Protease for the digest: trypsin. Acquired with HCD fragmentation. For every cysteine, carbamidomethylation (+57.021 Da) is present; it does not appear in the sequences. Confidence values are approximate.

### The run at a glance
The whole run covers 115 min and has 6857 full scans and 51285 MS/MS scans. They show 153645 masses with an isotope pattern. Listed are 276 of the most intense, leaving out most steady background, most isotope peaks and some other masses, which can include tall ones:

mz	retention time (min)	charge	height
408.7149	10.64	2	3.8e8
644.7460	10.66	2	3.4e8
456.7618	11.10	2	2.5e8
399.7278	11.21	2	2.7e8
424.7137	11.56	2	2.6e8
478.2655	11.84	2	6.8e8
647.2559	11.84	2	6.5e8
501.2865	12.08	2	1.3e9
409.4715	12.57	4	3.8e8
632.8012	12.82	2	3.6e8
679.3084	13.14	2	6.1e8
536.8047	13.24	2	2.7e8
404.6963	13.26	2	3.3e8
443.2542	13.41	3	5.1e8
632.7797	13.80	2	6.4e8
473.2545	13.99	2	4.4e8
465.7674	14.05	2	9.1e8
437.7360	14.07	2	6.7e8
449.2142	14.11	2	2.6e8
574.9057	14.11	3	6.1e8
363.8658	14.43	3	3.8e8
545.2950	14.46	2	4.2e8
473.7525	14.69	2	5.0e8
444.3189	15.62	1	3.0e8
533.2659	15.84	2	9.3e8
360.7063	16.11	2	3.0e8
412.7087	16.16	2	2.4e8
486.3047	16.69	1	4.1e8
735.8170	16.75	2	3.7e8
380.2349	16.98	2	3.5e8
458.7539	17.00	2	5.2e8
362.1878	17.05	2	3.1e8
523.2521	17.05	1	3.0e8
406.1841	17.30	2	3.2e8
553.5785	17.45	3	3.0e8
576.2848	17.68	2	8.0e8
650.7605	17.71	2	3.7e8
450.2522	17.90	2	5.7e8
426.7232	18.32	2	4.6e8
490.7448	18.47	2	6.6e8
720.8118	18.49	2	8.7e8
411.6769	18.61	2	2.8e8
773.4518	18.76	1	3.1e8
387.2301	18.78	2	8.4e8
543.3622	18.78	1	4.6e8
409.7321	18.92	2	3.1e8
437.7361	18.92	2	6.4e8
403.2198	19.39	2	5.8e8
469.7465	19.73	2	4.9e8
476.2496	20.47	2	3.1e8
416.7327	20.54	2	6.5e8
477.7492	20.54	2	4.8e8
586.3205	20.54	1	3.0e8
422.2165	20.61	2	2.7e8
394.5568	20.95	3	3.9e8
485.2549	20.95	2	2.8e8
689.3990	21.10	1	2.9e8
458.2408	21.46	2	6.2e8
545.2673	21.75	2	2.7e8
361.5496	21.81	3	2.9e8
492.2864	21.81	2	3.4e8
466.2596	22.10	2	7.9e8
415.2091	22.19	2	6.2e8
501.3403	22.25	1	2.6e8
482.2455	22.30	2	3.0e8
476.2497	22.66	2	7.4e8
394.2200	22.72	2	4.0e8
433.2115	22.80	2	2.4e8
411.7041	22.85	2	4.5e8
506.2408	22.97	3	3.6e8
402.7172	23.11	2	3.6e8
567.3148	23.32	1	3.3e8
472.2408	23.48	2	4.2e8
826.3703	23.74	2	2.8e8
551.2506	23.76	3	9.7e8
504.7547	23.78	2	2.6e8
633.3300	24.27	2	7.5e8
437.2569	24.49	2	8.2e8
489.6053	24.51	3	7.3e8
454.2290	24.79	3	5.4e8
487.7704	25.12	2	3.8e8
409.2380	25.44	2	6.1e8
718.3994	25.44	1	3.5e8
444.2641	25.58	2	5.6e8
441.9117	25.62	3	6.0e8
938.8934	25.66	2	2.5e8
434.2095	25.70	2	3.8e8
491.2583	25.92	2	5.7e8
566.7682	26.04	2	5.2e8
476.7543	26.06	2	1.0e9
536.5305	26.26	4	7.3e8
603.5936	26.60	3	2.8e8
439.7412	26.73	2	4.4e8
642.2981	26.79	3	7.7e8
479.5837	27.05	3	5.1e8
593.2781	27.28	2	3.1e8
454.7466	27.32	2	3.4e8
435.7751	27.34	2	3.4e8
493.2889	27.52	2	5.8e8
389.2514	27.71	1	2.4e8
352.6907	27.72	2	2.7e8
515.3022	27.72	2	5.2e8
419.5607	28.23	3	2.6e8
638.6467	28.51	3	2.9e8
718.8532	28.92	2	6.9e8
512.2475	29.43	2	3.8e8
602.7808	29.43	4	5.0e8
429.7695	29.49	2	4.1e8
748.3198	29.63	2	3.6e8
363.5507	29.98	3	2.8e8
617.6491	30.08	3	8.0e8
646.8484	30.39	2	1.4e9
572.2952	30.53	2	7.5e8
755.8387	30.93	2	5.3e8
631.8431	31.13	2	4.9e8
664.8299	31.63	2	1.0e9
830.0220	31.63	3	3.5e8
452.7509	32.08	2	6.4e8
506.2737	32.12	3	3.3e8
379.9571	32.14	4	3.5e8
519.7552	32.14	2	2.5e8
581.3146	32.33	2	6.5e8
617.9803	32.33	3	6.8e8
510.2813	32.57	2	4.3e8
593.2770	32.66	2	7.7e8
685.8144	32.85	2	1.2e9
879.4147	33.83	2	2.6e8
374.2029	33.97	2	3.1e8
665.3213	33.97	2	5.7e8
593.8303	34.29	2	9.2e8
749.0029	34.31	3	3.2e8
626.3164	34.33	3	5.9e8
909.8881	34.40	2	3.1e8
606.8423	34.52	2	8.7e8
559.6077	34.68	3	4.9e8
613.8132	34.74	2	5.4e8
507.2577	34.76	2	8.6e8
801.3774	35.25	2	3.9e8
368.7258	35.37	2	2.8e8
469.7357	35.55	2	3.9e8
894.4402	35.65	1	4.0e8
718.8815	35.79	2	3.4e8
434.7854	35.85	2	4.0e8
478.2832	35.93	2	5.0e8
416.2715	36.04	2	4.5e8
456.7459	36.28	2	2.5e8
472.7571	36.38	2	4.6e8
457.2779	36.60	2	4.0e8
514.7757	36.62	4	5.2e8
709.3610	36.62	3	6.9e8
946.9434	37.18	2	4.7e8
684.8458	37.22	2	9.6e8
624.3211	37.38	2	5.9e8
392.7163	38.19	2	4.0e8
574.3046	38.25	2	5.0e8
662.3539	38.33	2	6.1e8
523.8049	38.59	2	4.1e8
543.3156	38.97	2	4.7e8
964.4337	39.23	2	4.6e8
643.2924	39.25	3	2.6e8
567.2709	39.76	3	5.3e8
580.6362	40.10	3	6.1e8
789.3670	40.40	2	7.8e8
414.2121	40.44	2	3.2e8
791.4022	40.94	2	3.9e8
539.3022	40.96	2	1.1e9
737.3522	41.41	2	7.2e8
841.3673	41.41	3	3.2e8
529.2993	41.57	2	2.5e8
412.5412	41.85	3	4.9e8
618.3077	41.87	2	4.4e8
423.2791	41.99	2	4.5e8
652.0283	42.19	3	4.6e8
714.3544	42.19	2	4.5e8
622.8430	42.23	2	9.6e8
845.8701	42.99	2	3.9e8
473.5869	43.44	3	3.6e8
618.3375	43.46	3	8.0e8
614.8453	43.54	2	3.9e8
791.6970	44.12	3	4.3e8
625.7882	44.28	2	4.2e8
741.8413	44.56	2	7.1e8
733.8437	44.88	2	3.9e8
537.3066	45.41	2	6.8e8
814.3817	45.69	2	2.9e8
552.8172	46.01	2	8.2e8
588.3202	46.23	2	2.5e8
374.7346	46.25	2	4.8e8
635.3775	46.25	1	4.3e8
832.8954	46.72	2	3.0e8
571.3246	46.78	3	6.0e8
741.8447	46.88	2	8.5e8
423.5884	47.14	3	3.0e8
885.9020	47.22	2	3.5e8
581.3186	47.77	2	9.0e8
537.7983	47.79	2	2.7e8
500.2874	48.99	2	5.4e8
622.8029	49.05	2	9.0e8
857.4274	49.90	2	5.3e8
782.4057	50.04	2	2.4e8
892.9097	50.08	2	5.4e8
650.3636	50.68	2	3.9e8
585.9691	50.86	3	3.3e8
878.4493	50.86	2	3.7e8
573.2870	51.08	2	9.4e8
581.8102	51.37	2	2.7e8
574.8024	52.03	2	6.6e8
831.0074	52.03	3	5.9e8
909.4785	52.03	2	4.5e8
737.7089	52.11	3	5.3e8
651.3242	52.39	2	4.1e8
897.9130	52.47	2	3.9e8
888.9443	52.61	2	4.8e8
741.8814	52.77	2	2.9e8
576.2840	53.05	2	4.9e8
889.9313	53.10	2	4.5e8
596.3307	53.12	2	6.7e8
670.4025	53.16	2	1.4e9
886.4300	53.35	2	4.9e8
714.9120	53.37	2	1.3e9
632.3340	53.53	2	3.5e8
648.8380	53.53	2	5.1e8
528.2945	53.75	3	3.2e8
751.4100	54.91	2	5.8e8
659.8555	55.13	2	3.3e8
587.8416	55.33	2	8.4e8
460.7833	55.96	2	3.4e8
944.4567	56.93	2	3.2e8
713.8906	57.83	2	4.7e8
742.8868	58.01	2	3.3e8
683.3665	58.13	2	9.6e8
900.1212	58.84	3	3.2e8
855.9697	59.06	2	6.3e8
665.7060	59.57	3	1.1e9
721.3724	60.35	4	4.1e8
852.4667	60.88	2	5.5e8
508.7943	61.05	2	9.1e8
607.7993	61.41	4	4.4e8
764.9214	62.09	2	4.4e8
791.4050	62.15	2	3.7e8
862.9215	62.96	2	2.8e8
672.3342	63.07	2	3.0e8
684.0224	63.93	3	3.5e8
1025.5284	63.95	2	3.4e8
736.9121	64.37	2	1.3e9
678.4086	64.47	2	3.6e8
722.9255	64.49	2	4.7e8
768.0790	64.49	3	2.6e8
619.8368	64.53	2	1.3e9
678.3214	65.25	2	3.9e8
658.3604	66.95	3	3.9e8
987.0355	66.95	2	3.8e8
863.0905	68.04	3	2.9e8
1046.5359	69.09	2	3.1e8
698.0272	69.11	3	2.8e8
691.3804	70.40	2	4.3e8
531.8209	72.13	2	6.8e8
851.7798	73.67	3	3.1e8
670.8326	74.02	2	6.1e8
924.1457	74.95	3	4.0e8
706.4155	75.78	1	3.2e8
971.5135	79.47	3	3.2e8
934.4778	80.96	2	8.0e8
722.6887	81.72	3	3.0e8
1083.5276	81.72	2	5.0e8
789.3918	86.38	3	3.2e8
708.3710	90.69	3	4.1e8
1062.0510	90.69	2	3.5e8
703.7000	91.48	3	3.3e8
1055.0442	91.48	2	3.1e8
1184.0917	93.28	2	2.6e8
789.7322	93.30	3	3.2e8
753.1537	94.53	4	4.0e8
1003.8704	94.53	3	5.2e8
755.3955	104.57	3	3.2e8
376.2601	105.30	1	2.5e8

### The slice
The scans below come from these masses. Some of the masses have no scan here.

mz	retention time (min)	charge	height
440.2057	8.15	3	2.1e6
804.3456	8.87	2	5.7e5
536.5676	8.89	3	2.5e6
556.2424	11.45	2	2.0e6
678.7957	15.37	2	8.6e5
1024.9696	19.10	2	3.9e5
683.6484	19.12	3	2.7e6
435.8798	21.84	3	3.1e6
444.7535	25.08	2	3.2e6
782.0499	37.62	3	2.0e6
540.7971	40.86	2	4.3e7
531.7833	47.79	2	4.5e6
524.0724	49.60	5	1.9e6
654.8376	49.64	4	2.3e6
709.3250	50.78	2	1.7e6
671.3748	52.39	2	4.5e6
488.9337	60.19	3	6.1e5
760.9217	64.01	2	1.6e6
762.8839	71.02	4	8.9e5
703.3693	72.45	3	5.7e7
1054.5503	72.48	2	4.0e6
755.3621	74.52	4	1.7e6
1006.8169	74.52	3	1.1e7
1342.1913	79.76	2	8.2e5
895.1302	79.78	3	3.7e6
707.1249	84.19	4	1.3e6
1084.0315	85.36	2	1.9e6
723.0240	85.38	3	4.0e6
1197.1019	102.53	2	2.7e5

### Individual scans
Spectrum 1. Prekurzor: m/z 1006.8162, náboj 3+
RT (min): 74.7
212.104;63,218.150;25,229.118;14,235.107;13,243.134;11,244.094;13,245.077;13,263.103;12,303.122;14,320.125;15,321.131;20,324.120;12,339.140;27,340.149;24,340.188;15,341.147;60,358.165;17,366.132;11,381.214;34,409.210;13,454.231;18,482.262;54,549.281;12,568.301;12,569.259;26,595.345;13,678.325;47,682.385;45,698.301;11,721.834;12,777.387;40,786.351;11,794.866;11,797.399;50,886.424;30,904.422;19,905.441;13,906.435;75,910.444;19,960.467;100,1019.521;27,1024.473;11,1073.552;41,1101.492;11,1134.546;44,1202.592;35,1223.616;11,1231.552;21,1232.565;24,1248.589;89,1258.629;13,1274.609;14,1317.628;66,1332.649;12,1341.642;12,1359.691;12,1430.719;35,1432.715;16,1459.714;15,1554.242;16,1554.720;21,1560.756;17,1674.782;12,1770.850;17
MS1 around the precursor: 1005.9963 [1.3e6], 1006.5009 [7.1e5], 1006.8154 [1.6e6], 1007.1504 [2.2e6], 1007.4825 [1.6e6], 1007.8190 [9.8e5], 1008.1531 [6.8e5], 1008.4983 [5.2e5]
Peptide call: NSHPIEVEIDNPNELDEIYDSITYAK
Confidence in the match: secure, 99%
Close rivals: none
Identified fragments: 218.150 = y2 | 381.214 = y3 | 482.262 = y4 | 595.345 = y5 | 682.385 = y6 | 797.399 = y7 | 960.467 = y8 | 1073.552 = y9 | 1202.592 = y10 | 1317.628 = y11 | 1430.719 = y12 | 1770.850 = y15 | 339.140 = b3 | 549.281 = b5 | 678.325 = b6 | 777.387 = b7 | 906.435 = b8 | 1019.521 = b9 | 1134.546 = b10 | 1248.589 = b11 | 794.866 = b14^2 | 321.131 = b3-18 | 1231.552 = b11-17 | 721.834 = b13-17^2 | 786.351 = b14-17^2 | 212.104 = int(NP) | 229.118 = int(EV) | 235.107 = int(YA) | 243.134 = int(IE) | 244.094 = int(NE) | 245.077 = int(DE) | 340.188 = int(PIE) | 341.147 = int(PNE) | 366.132 = int(YDS) | 454.231 = int(PNEL) | 568.301 = int(PIEVE) | 569.259 = int(PNELD) | 698.301 = int(PNELDE) | 1232.565 = b11-17+i

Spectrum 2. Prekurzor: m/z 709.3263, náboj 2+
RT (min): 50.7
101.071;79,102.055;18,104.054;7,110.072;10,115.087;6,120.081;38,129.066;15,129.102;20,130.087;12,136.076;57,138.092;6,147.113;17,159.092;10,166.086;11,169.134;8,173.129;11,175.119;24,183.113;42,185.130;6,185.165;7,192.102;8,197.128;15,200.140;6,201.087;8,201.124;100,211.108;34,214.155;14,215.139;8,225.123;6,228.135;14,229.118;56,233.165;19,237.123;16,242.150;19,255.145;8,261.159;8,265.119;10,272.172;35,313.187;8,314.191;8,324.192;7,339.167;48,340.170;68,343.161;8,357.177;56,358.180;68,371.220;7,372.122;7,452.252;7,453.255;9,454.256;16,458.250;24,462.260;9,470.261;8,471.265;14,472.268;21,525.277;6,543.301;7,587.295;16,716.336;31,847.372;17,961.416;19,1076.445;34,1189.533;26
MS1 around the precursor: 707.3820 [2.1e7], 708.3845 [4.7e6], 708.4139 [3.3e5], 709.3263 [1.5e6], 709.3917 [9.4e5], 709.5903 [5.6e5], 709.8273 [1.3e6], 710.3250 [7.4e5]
Peptide call: EVLDNMEEWPR
Confidence in the match: secure, 99%
Close rivals: none
Identified fragments: 175.119 = y1 | 272.172 = y2 | 458.250 = y3 | 587.295 = y4 | 716.336 = y5 | 847.372 = y6 | 961.416 = y7 | 1076.445 = y8 | 1189.533 = y9 | 229.118 = b2 | 255.145 = y2-17 | 211.108 = b2-18 | 324.192 = b3-18 | 102.055 = a1 | 201.124 = a2 | 343.161 = int(LDN) | 104.054 = immonium M | 159.092 = immonium W

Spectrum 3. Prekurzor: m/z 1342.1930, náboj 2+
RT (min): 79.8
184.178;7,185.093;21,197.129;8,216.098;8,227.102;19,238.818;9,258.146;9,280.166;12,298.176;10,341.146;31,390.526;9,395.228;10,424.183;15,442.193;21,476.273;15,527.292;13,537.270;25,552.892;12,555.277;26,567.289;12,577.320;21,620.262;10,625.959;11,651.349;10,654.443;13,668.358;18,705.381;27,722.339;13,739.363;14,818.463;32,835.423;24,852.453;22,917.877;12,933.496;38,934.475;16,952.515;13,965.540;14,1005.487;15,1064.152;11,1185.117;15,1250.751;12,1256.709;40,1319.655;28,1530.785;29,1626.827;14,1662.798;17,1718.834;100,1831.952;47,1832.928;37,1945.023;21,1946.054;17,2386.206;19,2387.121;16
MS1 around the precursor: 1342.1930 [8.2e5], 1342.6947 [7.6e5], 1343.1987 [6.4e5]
Peptide call: SPLPENTLIGMCNPLLDIQTTVEK
Confidence in the match: secure, 99%
Close rivals: none
Identified fragments: 476.273 = y4 | 577.320 = y5 | 705.381 = y6 | 818.463 = y7 | 933.496 = y8 | 1256.709 = y11 | 1530.785 = y13 | 1718.834 = y15 | 1831.952 = y16 | 1945.023 = y17 | 2386.206 = y21 | 185.093 = b2 | 298.176 = b3 | 395.228 = b4 | 739.363 = b7 | 852.453 = b8 | 965.540 = b9 | 258.146 = y2-18 | 280.166 = b3-18 | 722.339 = b7-17 | 835.423 = b8-17 | 216.098 = int(NT) | 227.102 = int(PE) | 341.146 = int(PEN) | 442.193 = int(PENT) | 555.277 = int(PENTL) | 668.358 = int(PENTLI)

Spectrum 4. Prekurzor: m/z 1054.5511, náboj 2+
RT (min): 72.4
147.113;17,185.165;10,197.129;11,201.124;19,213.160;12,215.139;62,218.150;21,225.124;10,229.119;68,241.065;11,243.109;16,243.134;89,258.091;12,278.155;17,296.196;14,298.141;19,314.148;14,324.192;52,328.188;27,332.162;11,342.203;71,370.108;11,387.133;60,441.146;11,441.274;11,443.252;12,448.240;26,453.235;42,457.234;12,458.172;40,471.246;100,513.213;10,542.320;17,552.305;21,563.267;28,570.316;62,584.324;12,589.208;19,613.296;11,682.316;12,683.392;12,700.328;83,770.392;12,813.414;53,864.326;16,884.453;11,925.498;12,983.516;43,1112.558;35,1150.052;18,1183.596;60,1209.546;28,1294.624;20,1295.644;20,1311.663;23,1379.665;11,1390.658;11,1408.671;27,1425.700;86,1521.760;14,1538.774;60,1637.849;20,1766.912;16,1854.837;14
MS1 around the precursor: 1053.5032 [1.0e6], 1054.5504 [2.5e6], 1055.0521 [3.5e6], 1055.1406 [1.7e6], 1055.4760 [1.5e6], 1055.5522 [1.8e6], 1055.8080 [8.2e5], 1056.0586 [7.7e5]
Peptide call: ELVEVINQAEGIIHDTEAK
Confidence in the match: secure, 99%
Close rivals: none
Identified fragments: 147.113 = y1 | 218.150 = y2 | 448.240 = y4 | 563.267 = y5 | 700.328 = y6 | 813.414 = y7 | 983.516 = y9 | 1112.558 = y10 | 1183.596 = y11 | 1311.663 = y12 | 1425.700 = y13 | 1538.774 = y14 | 1637.849 = y15 | 243.134 = b2 | 342.203 = b3 | 471.246 = b4 | 570.316 = b5 | 683.392 = b6 | 925.498 = b8 | 201.124 = y2-17 | 682.316 = y6-18 | 1294.624 = y12-17 | 1408.671 = y13-17 | 1521.760 = y14-17 | 225.124 = b2-18 | 324.192 = b3-18 | 453.235 = b4-18 | 552.305 = b5-18 | 215.139 = a2 | 443.252 = a4 | 542.320 = a5 | 185.165 = int(LV-28) | 213.160 = int(LV) | 229.119 = int(VE) | 243.109 = int(NQ) | 314.148 = int(NQA) | 328.188 = int(VEV) | 441.274 = int(LVEV)
Likely also present: CPEAMFQPSFLGMESAGIHETSYNSIMK (3+, m/z 1054.81): 258.091 = b2 | 278.155 = y2 | 387.133 = b3 | 458.172 = b4 | 589.208 = b5 | 1379.665 = y12 | 1854.837 = y17

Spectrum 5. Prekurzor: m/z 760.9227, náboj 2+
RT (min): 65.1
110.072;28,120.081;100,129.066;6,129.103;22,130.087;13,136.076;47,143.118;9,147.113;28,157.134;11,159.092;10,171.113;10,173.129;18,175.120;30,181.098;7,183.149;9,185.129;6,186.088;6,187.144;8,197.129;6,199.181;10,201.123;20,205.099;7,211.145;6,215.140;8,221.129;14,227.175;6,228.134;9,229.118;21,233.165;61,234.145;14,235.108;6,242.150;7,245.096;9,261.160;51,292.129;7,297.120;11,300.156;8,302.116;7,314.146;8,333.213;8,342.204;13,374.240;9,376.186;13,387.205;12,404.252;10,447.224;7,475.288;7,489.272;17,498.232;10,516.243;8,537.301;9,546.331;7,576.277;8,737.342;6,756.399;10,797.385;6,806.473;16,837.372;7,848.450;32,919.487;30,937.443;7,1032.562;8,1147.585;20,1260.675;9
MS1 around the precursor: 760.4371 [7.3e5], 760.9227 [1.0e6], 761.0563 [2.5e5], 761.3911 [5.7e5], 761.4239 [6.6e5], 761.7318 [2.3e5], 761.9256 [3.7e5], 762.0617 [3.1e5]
Peptide call: FLIDLASGGTAAAVSK
Confidence in the match: secure, 99%
Close rivals: none
Identified fragments: 147.113 = y1 | 234.145 = y2 | 333.213 = y3 | 404.252 = y4 | 475.288 = y5 | 546.331 = y6 | 848.450 = y10 | 919.487 = y11 | 1032.562 = y12 | 1147.585 = y13 | 1260.675 = y14 | 261.160 = b2 | 374.240 = b3 | 489.272 = b4 | 129.103 = y1-18 | 130.087 = y1-17 | 233.165 = a2 | 143.118 = int(AV-28) | 157.134 = int(LA-28) | 171.113 = int(AV) | 185.129 = int(LA) | 199.181 = int(LI-28) | 201.123 = int(ID-28) | 227.175 = int(LI) | 229.118 = int(ID) | 242.150 = int(AAV) | 300.156 = int(DLA) | 342.204 = int(LID) | 120.081 = immonium F

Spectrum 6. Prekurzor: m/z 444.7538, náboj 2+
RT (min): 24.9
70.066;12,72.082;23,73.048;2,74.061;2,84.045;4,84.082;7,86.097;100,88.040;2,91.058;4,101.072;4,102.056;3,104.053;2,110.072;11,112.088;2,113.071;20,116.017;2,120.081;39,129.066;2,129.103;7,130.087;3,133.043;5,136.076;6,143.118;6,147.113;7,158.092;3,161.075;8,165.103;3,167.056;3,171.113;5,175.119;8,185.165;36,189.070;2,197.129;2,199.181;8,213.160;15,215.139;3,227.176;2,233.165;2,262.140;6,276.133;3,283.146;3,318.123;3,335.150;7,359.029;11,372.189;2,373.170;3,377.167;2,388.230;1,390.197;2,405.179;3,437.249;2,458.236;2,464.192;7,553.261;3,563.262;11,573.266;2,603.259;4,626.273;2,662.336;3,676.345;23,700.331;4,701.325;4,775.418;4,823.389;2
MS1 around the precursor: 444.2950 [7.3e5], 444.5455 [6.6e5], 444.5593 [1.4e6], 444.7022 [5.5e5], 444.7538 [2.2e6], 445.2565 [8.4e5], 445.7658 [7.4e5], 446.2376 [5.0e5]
Peptide call: LVIVECR
Confidence in the match: secure, 99%
Close rivals: none
Identified fragments: 175.119 = y1 | 335.150 = y2 | 464.192 = y3 | 563.262 = y4 | 676.345 = y5 | 775.418 = y6 | 213.160 = b2 | 158.092 = y1-17 | 318.123 = y2-17 | 185.165 = a2 | 72.082 = immonium V | 84.045 = immonium E-18 | 86.097 = immonium L/I | 102.056 = immonium E | 112.088 = immonium R-17 | 133.043 = immonium C(cam)

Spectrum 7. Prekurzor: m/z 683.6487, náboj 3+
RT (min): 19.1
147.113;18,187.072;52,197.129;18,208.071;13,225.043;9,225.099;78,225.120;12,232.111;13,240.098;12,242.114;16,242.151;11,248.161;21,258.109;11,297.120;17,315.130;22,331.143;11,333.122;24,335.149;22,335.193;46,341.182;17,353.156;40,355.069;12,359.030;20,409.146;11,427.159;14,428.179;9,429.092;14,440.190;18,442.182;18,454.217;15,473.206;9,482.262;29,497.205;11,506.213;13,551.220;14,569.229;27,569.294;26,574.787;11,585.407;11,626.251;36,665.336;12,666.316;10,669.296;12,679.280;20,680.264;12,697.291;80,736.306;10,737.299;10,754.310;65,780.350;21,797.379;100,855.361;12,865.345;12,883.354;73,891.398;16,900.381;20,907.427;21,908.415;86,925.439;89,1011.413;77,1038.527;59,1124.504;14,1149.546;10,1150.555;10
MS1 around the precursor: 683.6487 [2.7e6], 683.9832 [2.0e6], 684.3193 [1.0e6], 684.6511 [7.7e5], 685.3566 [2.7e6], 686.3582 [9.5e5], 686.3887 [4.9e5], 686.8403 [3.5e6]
Peptide call: SHQSEGAGEQIQNNSFSTK
Confidence in the match: secure, 99%
Close rivals: none
Identified fragments: 147.113 = y1 | 248.161 = y2 | 335.193 = y3 | 482.262 = y4 | 569.294 = y5 | 797.379 = y7 | 925.439 = y8 | 1038.527 = y9 | 225.099 = b2 | 353.156 = b3 | 440.190 = b4 | 569.229 = b5 | 626.251 = b6 | 697.291 = b7 | 754.310 = b8 | 883.354 = b9 | 442.182 = b9^2 | 1011.413 = b10 | 506.213 = b10^2 | 1124.504 = b11 | 666.316 = y6-17 | 780.350 = y7-17 | 907.427 = y8-18 | 908.415 = y8-17 | 454.217 = y8-18^2 | 1149.546 = y10-17 | 574.787 = y10-18^2 | 335.149 = b3-18 | 551.220 = b5-18 | 679.280 = b7-18 | 680.264 = b7-17 | 736.306 = b8-18 | 865.345 = b9-18 | 497.205 = b10-18^2 | 669.296 = a7 | 855.361 = a9 | 187.072 = int(EG) | 240.098 = int(EQ-18) | 242.151 = int(QI) | 258.109 = int(EQ) | 297.120 = int(GEQ-18) | 315.130 = int(GEQ) | 1150.555 = y10-17+i

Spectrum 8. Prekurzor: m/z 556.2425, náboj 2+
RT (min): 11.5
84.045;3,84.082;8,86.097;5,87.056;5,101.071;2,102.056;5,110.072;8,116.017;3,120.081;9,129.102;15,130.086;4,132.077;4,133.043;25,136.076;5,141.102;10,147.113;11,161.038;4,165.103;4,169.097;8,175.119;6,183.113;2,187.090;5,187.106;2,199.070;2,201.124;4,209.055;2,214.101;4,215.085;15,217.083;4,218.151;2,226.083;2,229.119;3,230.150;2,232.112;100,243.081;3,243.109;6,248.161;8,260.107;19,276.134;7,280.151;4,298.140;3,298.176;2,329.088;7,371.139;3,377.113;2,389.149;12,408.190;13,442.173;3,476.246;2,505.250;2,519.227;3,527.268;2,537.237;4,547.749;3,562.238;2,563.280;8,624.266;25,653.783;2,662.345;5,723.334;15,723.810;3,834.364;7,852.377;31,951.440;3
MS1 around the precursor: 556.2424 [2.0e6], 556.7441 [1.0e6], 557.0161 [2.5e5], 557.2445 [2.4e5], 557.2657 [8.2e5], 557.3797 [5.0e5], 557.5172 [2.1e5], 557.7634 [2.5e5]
Peptide call: CVEVSECTK
Confidence in the match: secure, 99%
Close rivals: none
Identified fragments: 147.113 = y1 | 248.161 = y2 | 408.190 = y3 | 537.237 = y4 | 624.266 = y5 | 723.334 = y6 | 852.377 = y7 | 951.440 = y8 | 260.107 = b2 | 389.149 = b3 | 129.102 = y1-18 | 130.086 = y1-17 | 230.150 = y2-18 | 519.227 = y4-18 | 834.364 = y7-18 | 371.139 = b3-18 | 133.043 = a1 | 232.112 = a2 | 199.070 = int(SE-18) | 201.124 = int(VE-28) | 217.083 = int(SE) | 229.119 = int(VE) | 377.113 = int(SEC) | 84.045 = immonium E-18 | 84.082 = immonium K-17 | 102.056 = immonium E

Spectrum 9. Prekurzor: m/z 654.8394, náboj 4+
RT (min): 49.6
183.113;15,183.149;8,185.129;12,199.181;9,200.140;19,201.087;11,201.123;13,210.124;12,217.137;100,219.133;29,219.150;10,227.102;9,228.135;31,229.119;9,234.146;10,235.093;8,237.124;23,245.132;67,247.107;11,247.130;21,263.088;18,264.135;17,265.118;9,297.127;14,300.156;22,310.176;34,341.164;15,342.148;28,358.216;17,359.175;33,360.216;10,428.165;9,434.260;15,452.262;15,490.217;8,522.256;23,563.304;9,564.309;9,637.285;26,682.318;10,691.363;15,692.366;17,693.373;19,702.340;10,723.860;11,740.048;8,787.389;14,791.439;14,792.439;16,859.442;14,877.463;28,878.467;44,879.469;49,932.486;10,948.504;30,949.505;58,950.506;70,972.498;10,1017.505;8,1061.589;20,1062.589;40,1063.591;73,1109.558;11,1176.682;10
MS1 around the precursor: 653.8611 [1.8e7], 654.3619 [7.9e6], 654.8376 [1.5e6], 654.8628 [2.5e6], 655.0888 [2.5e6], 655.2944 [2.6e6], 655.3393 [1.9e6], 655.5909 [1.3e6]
Peptide call: VAEVLANGGHDVTMIHLSHLPDYK
Confidence in the match: probable, 90%
Close rivals: none
Identified fragments: 310.176 = y2 | 522.256 = y4 | 859.442 = y7 | 972.498 = y8 | 1109.558 = y9 | 1017.505 = y18^2 | 702.340 = y19^3 | 740.048 = y20^3 | 300.156 = b3 | 948.504 = b10 | 879.469 = b17^2

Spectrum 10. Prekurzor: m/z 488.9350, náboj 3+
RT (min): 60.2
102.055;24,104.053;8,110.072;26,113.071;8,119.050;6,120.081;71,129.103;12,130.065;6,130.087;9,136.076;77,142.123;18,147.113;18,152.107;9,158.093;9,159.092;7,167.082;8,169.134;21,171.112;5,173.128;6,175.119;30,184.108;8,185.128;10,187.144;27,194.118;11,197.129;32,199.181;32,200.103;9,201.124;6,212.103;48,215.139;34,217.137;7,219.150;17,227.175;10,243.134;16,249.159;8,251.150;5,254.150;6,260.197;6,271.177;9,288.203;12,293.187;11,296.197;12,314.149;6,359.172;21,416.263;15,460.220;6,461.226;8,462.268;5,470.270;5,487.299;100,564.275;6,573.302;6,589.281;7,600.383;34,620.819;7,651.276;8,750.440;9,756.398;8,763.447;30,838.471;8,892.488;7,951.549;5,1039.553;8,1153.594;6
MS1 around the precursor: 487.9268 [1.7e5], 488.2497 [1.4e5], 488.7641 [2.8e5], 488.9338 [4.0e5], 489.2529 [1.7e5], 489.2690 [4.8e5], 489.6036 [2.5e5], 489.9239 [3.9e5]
Peptide call: LTPNFEYIAQLR
Confidence in the match: secure, 99%
Close rivals: none
Identified fragments: 175.119 = y1 | 288.203 = y2 | 416.263 = y3 | 487.299 = y4 | 600.383 = y5 | 763.447 = y6 | 892.488 = y7 | 1039.553 = y8 | 1153.594 = y9 | 215.139 = b2 | 573.302 = b5 | 158.093 = y1-17 | 271.177 = y2-17 | 470.270 = y4-17 | 197.129 = b2-18 | 187.144 = a2 | 184.108 = int(PN-28) | 185.128 = int(IA) | 200.103 = int(AQ) | 212.103 = int(PN) | 359.172 = int(PNF) | 460.220 = int(TPNF) | 651.276 = int(PNFEY) | 102.055 = immonium E | 120.081 = immonium F | 136.076 = immonium Y

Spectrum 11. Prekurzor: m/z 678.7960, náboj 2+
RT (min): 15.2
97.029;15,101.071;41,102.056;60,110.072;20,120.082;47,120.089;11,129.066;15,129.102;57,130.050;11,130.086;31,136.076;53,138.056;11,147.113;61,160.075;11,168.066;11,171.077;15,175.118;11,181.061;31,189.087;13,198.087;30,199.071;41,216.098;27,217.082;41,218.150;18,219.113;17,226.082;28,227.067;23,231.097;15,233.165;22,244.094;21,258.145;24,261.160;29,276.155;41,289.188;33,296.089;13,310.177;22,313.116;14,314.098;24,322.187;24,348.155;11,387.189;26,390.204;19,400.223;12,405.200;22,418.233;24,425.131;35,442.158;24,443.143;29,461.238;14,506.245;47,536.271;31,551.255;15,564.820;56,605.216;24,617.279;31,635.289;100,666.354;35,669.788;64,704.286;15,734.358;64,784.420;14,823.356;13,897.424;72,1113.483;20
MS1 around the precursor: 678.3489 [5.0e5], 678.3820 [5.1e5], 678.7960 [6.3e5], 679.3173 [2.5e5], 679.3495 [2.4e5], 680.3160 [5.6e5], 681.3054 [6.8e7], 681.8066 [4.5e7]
Peptide call: QDSEYVETEEK
Confidence in the match: secure, 99%
Close rivals: none
Identified fragments: 147.113 = y1 | 276.155 = y2 | 405.200 = y3 | 506.245 = y4 | 635.289 = y5 | 734.358 = y6 | 897.424 = y7 | 1113.483 = y9 | 244.094 = b2 | 129.102 = y1-18 | 130.086 = y1-17 | 258.145 = y2-18 | 387.189 = y3-18 | 617.279 = y5-18 | 226.082 = b2-18 | 227.067 = b2-17 | 313.116 = b3-18 | 314.098 = b3-17 | 442.158 = b4-18 | 443.143 = b4-17 | 605.216 = b5-18 | 704.286 = b6-18 | 101.071 = a1 | 216.098 = a2 | 669.788 = parent-18^2 | 189.087 = int(SE-28) | 199.071 = int(SE-18) | 217.082 = int(SE) | 231.097 = int(ET) | 102.056 = immonium E | 136.076 = immonium Y

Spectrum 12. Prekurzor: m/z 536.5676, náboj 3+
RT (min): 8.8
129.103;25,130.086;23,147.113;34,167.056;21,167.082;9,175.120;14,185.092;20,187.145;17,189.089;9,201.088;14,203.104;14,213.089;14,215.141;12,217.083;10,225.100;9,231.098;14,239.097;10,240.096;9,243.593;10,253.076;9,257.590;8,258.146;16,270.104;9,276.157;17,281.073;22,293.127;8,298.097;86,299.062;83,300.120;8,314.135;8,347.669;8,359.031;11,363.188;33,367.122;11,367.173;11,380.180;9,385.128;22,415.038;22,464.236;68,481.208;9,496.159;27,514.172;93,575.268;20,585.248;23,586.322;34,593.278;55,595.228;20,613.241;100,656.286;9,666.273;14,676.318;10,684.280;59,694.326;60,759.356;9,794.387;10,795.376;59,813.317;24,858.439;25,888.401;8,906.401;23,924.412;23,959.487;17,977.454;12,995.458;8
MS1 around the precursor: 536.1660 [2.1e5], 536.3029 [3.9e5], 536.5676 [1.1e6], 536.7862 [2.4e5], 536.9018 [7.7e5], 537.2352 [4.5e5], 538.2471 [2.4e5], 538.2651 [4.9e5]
Peptide call: CHSEVAETTETSEK
Confidence in the match: secure, 99%
Close rivals: none
Identified fragments: 147.113 = y1 | 276.157 = y2 | 363.188 = y3 | 464.236 = y4 | 593.278 = y5 | 694.326 = y6 | 347.669 = y6^2 | 795.376 = y7 | 924.412 = y8 | 995.458 = y9 | 298.097 = b2 | 385.128 = b3 | 514.172 = b4 | 257.590 = b4^2 | 613.241 = b5 | 684.280 = b6 | 813.317 = b7 | 129.103 = y1-18 | 130.086 = y1-17 | 258.146 = y2-18 | 575.268 = y5-18 | 676.318 = y6-18 | 906.401 = y8-18 | 367.122 = b3-18 | 496.159 = b4-18 | 595.228 = b5-18 | 666.273 = b6-18 | 270.104 = a2 | 585.248 = a5 | 656.286 = a6 | 185.092 = int(TT-18) | 189.089 = int(TS) | 201.088 = int(AE) | 203.104 = int(TT) | 213.089 = int(ET-18) | 217.083 = int(SE) | 225.100 = int(HS) | 231.098 = int(ET)

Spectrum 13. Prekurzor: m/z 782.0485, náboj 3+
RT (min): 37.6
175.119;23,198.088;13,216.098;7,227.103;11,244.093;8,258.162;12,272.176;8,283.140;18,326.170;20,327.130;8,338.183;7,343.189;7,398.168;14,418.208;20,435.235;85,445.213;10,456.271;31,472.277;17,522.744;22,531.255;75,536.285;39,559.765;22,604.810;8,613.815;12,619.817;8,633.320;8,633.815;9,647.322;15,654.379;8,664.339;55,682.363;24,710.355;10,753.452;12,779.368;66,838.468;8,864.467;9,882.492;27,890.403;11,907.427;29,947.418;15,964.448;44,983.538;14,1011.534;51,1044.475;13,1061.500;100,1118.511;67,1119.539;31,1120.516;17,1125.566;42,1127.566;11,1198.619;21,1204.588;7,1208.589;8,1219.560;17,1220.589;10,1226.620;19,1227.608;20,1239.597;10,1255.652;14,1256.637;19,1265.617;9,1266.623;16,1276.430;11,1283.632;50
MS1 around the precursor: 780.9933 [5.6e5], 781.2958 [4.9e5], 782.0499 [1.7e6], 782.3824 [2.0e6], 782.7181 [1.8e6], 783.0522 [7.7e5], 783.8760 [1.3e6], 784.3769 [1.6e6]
Peptide call: IWRPEVTENTGPGQDQTPYR
Confidence in the match: secure, 99%
Close rivals: none
Identified fragments: 175.119 = y1 | 338.183 = y2 | 435.235 = y3 | 536.285 = y4 | 664.339 = y5 | 779.368 = y6 | 907.427 = y7 | 964.448 = y8 | 1061.500 = y9 | 531.255 = y9^2 | 1118.511 = y10 | 559.765 = y10^2 | 1219.560 = y11 | 456.271 = b3 | 682.363 = b5 | 882.492 = b7 | 1011.534 = b8 | 1125.566 = b9 | 1226.620 = b10 | 613.815 = b10^2 | 1283.632 = b11 | 418.208 = y3-17 | 647.322 = y5-17 | 890.403 = y7-17 | 445.213 = y7-18^2 | 947.418 = y8-17 | 1044.475 = y9-17 | 522.744 = y9-17^2 | 864.467 = b7-18 | 1208.589 = b10-18 | 604.810 = b10-18^2 | 1265.617 = b11-18 | 1266.623 = b11-17 | 633.320 = b11-18^2 | 633.815 = b11-17^2 | 710.355 = b13-18^2 | 272.176 = a2 | 983.538 = a8 | 1198.619 = a10 | 198.088 = int(NT-18) | 216.098 = int(NT) | 227.103 = int(PE) | 244.093 = int(EN) | 283.140 = int(PGQ) | 326.170 = int(PEV) | 343.189 = int(WR) | 398.168 = int(PGQD)

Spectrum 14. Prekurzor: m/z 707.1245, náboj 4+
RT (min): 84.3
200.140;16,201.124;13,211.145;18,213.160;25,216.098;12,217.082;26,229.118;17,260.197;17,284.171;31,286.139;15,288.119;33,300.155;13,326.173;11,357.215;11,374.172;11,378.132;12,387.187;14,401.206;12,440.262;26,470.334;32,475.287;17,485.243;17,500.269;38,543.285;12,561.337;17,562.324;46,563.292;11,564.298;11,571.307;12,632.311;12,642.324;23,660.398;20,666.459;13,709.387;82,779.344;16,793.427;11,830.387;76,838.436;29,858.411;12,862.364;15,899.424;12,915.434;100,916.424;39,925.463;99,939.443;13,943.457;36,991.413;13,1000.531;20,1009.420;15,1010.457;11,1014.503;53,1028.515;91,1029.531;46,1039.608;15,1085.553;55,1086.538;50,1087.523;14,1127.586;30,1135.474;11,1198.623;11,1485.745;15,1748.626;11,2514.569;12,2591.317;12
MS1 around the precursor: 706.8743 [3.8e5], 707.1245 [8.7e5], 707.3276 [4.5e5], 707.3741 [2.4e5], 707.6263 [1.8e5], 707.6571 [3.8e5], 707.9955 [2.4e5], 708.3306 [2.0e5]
Peptide call: IAYHTNSAGLVLVTDAIAALGMSDGVHK selected as M+1
Confidence in the match: secure, 99%
Close rivals: none
Identified fragments: 284.171 = y2 | 440.262 = y4 | 642.324 = y6 | 387.187 = y7^2 | 830.387 = y8 | 943.457 = y9 | 1014.503 = y10 | 1085.553 = y11 | 1198.623 = y12 | 1485.745 = y15 | 485.243 = b4 | 858.411 = b8 | 915.434 = b9 | 1028.515 = b10 | 1127.586 = b11 | 564.298 = b11^2 | 925.463 = y9-18 | 201.124 = int(VT) | 213.160 = int(LV) | 216.098 = int(TN) | 217.082 = int(TD) | 288.119 = int(TDA) | 300.155 = int(DAI) | 401.206 = int(TDAI)

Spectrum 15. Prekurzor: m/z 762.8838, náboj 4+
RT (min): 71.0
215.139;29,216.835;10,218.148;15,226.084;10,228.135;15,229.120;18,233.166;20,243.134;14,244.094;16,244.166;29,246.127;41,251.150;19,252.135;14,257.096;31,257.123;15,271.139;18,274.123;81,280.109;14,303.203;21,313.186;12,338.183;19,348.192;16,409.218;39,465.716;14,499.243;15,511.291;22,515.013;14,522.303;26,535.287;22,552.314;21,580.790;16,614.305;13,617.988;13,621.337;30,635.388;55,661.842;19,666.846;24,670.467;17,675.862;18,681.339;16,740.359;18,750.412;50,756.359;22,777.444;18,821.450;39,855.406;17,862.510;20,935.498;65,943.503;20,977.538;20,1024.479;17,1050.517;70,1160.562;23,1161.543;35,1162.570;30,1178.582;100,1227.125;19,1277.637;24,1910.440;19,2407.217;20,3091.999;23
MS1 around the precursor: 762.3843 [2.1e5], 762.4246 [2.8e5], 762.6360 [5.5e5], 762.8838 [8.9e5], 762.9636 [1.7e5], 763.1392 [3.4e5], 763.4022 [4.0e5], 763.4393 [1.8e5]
Peptide call: LCPTAAGIIHLGATSCFVQDNADLIAYR selected as M+1
Confidence in the match: probable, 90%
Close rivals: none
Identified fragments: 338.183 = y2 | 409.218 = y3 | 522.303 = y4 | 635.388 = y5 | 750.412 = y6 | 821.450 = y7 | 935.498 = y8 | 1050.517 = y9 | 1178.582 = y10 | 1277.637 = y11 | 274.123 = b2 | 614.305 = b6 | 1160.562 = y10-18 | 1161.543 = y10-17 | 580.790 = y10-18^2 | 246.127 = a2 | 228.135 = int(VQ) | 229.120 = int(DL) | 244.094 = int(QD) | 251.150 = int(IH) | 313.186 = int(AAGI) | 348.192 = int(IAY) | 511.291 = int(PTAAGI)

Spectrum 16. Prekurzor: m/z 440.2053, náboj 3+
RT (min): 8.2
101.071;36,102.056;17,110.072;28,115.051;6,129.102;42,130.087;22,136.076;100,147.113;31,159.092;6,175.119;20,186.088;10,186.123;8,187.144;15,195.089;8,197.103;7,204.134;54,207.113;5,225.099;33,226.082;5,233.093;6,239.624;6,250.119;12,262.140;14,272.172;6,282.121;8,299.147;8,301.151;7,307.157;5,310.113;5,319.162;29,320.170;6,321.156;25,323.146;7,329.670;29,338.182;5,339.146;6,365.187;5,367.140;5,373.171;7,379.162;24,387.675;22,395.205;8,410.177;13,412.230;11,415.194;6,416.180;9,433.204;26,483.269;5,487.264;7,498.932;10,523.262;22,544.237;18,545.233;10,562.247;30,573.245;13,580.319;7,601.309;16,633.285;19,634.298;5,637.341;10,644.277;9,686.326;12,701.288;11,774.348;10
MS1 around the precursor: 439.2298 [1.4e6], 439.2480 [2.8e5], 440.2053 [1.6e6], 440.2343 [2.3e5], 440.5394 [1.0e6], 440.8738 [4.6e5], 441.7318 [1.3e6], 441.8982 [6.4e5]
Peptide call: unidentified

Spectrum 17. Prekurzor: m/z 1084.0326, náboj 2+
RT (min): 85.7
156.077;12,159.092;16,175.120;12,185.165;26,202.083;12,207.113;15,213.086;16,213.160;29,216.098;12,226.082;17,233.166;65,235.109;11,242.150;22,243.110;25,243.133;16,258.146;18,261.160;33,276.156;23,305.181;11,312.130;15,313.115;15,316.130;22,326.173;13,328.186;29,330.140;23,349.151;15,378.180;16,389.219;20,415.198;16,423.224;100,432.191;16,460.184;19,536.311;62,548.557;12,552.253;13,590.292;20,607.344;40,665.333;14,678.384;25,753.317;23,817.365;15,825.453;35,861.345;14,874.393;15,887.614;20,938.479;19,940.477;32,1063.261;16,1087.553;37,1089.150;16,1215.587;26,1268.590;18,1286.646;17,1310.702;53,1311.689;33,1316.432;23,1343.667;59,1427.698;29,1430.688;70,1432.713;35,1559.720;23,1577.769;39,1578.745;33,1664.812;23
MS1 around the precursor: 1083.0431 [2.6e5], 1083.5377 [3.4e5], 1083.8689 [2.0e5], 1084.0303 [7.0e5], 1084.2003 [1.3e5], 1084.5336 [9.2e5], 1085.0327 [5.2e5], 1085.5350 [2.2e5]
Peptide call: FLQNSFSGAQFDFAAIFEK
Confidence in the match: secure, 99%
Close rivals: none
Identified fragments: 276.156 = y2 | 423.224 = y3 | 536.311 = y4 | 607.344 = y5 | 678.384 = y6 | 825.453 = y7 | 940.477 = y8 | 1087.553 = y9 | 1286.646 = y11 | 1343.667 = y12 | 1430.688 = y13 | 1577.769 = y14 | 1664.812 = y15 | 261.160 = b2 | 389.219 = b3 | 590.292 = b5 | 258.146 = y2-18 | 233.166 = a2 | 202.083 = int(NS) | 207.113 = int(SF-28) | 216.098 = int(SGA) | 235.109 = int(SF) | 242.150 = int(LQ) | 243.110 = int(QN) | 312.130 = int(QNS-18) | 330.140 = int(QNS) | 349.151 = int(NSF)

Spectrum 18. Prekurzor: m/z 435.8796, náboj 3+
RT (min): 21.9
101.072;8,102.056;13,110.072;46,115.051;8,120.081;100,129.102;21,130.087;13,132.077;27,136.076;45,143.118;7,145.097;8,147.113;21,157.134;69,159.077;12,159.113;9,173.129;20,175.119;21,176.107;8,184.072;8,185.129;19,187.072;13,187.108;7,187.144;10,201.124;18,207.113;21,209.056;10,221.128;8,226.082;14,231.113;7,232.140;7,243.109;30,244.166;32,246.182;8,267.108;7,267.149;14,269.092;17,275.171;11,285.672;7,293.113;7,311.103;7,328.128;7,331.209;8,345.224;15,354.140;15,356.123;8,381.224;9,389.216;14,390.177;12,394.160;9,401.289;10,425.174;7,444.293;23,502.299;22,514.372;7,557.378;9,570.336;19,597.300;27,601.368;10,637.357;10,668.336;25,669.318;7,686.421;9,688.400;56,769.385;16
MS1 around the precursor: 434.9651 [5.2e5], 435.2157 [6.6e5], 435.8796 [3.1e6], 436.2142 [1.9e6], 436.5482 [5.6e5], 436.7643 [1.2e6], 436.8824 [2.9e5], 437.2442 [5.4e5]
Peptide call: NQFFTASEHPK
Confidence in the match: secure, 99%
Close rivals: none
Identified fragments: 147.113 = y1 | 244.166 = y2 | 381.224 = y3 | 597.300 = y5 | 668.336 = y6 | 769.385 = y7 | 243.109 = b2 | 390.177 = b3 | 129.102 = y1-18 | 130.087 = y1-17 | 226.082 = b2-17 | 354.140 = int(SEH) | 101.072 = immonium Q | 102.056 = immonium E | 110.072 = immonium H | 120.081 = immonium F

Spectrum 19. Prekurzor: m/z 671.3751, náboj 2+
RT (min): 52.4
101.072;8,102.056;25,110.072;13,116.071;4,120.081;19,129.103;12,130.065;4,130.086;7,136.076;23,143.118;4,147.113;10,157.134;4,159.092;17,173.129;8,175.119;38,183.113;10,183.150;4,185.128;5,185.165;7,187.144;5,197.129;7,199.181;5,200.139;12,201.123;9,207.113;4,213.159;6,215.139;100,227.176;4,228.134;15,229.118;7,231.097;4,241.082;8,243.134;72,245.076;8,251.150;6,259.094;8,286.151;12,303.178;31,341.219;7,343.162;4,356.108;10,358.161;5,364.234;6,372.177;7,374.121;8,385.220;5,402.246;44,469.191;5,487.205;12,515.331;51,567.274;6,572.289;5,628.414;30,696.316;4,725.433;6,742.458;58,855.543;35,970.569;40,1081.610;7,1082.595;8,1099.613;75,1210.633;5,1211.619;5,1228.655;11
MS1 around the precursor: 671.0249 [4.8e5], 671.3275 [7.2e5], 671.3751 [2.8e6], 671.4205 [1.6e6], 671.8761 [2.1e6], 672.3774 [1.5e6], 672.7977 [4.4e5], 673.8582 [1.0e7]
Peptide call: LEEDLNLLVQR
Confidence in the match: secure, 99%
Close rivals: none
Identified fragments: 175.119 = y1 | 303.178 = y2 | 402.246 = y3 | 515.331 = y4 | 628.414 = y5 | 742.458 = y6 | 855.543 = y7 | 970.569 = y8 | 1099.613 = y9 | 1228.655 = y10 | 243.134 = b2 | 372.177 = b3 | 487.205 = b4 | 286.151 = y2-17 | 385.220 = y3-17 | 725.433 = y6-17 | 1081.610 = y9-18 | 1082.595 = y9-17 | 1210.633 = y10-18 | 1211.619 = y10-17 | 469.191 = b4-18 | 696.316 = b6-18 | 215.139 = a2 | 185.165 = int(LV-28) | 199.181 = int(LL-28) | 200.139 = int(LN-28) | 201.123 = int(DL-28) | 213.159 = int(LV) | 227.176 = int(LL) | 228.134 = int(LN) | 229.118 = int(DL) | 231.097 = int(EE-28) | 241.082 = int(EE-18) | 245.076 = int(ED) | 259.094 = int(EE) | 341.219 = int(LNL) | 343.162 = int(DLN) | 356.108 = int(EED-18) | 358.161 = int(EDL) | 374.121 = int(EED) | 101.072 = immonium Q | 102.056 = immonium E

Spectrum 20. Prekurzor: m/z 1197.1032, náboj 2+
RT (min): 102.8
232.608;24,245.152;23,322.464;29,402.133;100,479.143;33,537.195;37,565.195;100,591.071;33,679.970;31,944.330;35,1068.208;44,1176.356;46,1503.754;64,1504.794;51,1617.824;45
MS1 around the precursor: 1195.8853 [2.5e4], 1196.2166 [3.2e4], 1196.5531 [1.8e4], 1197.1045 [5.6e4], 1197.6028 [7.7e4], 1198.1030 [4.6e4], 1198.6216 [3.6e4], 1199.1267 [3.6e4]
Peptide call: VGGGWMALDEFLVKNDPCRAR selected as M+2
Confidence in the match: outside chance, 30%
Close rivals: none
Identified fragments: 1504.794 = y12 | 1503.754 = b14 | 1617.824 = b15

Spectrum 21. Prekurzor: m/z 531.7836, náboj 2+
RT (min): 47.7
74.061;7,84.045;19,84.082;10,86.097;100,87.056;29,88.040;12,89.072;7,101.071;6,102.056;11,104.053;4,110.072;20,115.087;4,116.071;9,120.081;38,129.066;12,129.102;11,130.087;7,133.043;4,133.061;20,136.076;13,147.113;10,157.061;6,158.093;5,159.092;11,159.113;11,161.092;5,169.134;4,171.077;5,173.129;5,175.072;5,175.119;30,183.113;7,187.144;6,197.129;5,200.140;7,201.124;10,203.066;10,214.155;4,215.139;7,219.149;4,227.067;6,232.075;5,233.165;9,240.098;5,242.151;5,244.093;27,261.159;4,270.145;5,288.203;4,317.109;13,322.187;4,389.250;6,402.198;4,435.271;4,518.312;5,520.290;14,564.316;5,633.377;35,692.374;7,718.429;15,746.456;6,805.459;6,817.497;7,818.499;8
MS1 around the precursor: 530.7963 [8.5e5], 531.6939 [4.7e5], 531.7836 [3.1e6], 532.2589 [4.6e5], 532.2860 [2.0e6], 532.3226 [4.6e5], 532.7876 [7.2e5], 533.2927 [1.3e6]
Peptide call: SDNILMTLR
Confidence in the match: secure, 99%
Close rivals: none
Identified fragments: 175.119 = y1 | 288.203 = y2 | 389.250 = y3 | 520.290 = y4 | 633.377 = y5 | 746.456 = y6 | 203.066 = b2 | 317.109 = b3 | 158.093 = y1-17 | 175.072 = a2 | 74.061 = immonium T | 86.097 = immonium L/I | 87.056 = immonium N | 88.040 = immonium D | 104.053 = immonium M

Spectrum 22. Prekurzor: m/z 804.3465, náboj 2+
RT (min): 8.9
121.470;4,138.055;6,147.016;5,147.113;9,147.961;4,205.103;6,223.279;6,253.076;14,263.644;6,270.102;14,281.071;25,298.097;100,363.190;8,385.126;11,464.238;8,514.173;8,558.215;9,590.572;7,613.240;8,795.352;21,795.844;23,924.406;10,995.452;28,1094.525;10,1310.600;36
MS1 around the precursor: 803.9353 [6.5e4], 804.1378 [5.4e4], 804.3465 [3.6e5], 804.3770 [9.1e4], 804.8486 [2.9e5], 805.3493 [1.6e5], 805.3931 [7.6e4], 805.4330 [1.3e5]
Same neutral mass as scan 12, at another charge and at about the same time. Shared peaks include that scan's b3, b4, b5, y1, y3, y4, y8 and y9.
Peptide call: CHSEVAETTETSEK
Confidence in the match: secure, 99%
Close rivals: none
Identified fragments: 147.113 = y1 | 363.190 = y3 | 464.238 = y4 | 924.406 = y8 | 995.452 = y9 | 1094.525 = y10 | 1310.600 = y12 | 298.097 = b2 | 385.126 = b3 | 514.173 = b4 | 613.240 = b5 | 270.102 = a2 | 795.352 = parent-18^2 | 795.844 = parent-17^2

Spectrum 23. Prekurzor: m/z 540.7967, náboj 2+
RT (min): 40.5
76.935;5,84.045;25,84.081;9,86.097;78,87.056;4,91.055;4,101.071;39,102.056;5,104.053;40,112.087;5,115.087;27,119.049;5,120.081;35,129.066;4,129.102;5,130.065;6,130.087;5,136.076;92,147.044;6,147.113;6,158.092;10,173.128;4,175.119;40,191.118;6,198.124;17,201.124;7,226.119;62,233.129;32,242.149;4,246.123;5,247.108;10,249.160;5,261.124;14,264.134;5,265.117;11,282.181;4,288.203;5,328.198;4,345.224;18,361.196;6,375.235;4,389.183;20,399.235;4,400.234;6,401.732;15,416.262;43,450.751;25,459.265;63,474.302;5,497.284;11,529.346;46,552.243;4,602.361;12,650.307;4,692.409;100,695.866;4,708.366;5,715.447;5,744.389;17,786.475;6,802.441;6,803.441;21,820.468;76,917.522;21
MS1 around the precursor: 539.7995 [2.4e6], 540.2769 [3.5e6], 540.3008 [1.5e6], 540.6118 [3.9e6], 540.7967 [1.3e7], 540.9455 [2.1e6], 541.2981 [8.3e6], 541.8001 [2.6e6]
Peptide call: YPQYLAGIR
Confidence in the match: secure, 99%
Close rivals: none
Identified fragments: 175.119 = y1 | 288.203 = y2 | 345.224 = y3 | 416.262 = y4 | 529.346 = y5 | 692.409 = y6 | 820.468 = y7 | 917.522 = y8 | 459.265 = y8^2 | 261.124 = b2 | 389.183 = b3 | 552.243 = b4 | 158.092 = y1-17 | 328.198 = y3-17 | 399.235 = y4-17 | 803.441 = y7-17 | 450.751 = y8-17^2 | 233.129 = a2 | 129.066 = int(AG) | 198.124 = int(PQ-28) | 226.119 = int(PQ) | 242.149 = int(LAG) | 84.045 = immonium Q-17 | 86.097 = immonium L/I | 101.071 = immonium Q | 112.087 = immonium R-17 | 136.076 = immonium Y

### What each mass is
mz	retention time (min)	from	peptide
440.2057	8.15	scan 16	unassigned
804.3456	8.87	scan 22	CHSEVAETTETSEK
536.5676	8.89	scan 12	CHSEVAETTETSEK
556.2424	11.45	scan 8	CVEVSECTK
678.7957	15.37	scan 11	QDSEYVETEEK
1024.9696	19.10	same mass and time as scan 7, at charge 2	SHQSEGAGEQIQNNSFSTK
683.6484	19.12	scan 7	SHQSEGAGEQIQNNSFSTK
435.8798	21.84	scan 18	NQFFTASEHPK
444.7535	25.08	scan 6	LVIVECR
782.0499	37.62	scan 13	IWRPEVTENTGPGQDQTPYR
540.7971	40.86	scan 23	YPQYLAGIR
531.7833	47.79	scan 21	SDNILMTLR
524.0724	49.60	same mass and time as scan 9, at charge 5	VAEVLANGGHDVTMIHLSHLPDYK
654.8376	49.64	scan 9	VAEVLANGGHDVTMIHLSHLPDYK
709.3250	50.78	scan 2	EVLDNMEEWPR
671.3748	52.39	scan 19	LEEDLNLLVQR
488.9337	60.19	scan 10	LTPNFEYIAQLR
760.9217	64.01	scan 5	FLIDLASGGTAAAVSK
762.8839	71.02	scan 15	LCPTAAGIIHLGATSCFVQDNADLIAYR selected as M+1
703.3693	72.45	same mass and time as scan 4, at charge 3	ELVEVINQAEGIIHDTEAK
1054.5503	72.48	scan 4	ELVEVINQAEGIIHDTEAK
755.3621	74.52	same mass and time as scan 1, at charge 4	NSHPIEVEIDNPNELDEIYDSITYAK
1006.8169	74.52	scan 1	NSHPIEVEIDNPNELDEIYDSITYAK
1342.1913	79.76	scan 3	SPLPENTLIGMCNPLLDIQTTVEK
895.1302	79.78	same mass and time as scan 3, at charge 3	SPLPENTLIGMCNPLLDIQTTVEK
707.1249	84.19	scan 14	IAYHTNSAGLVLVTDAIAALGMSDGVHK selected as M+1
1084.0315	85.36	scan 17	FLQNSFSGAQFDFAAIFEK
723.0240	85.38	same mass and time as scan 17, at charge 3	FLQNSFSGAQFDFAAIFEK
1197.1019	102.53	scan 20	VGGGWMALDEFLVKNDPCRAR selected as M+2 (only a guess)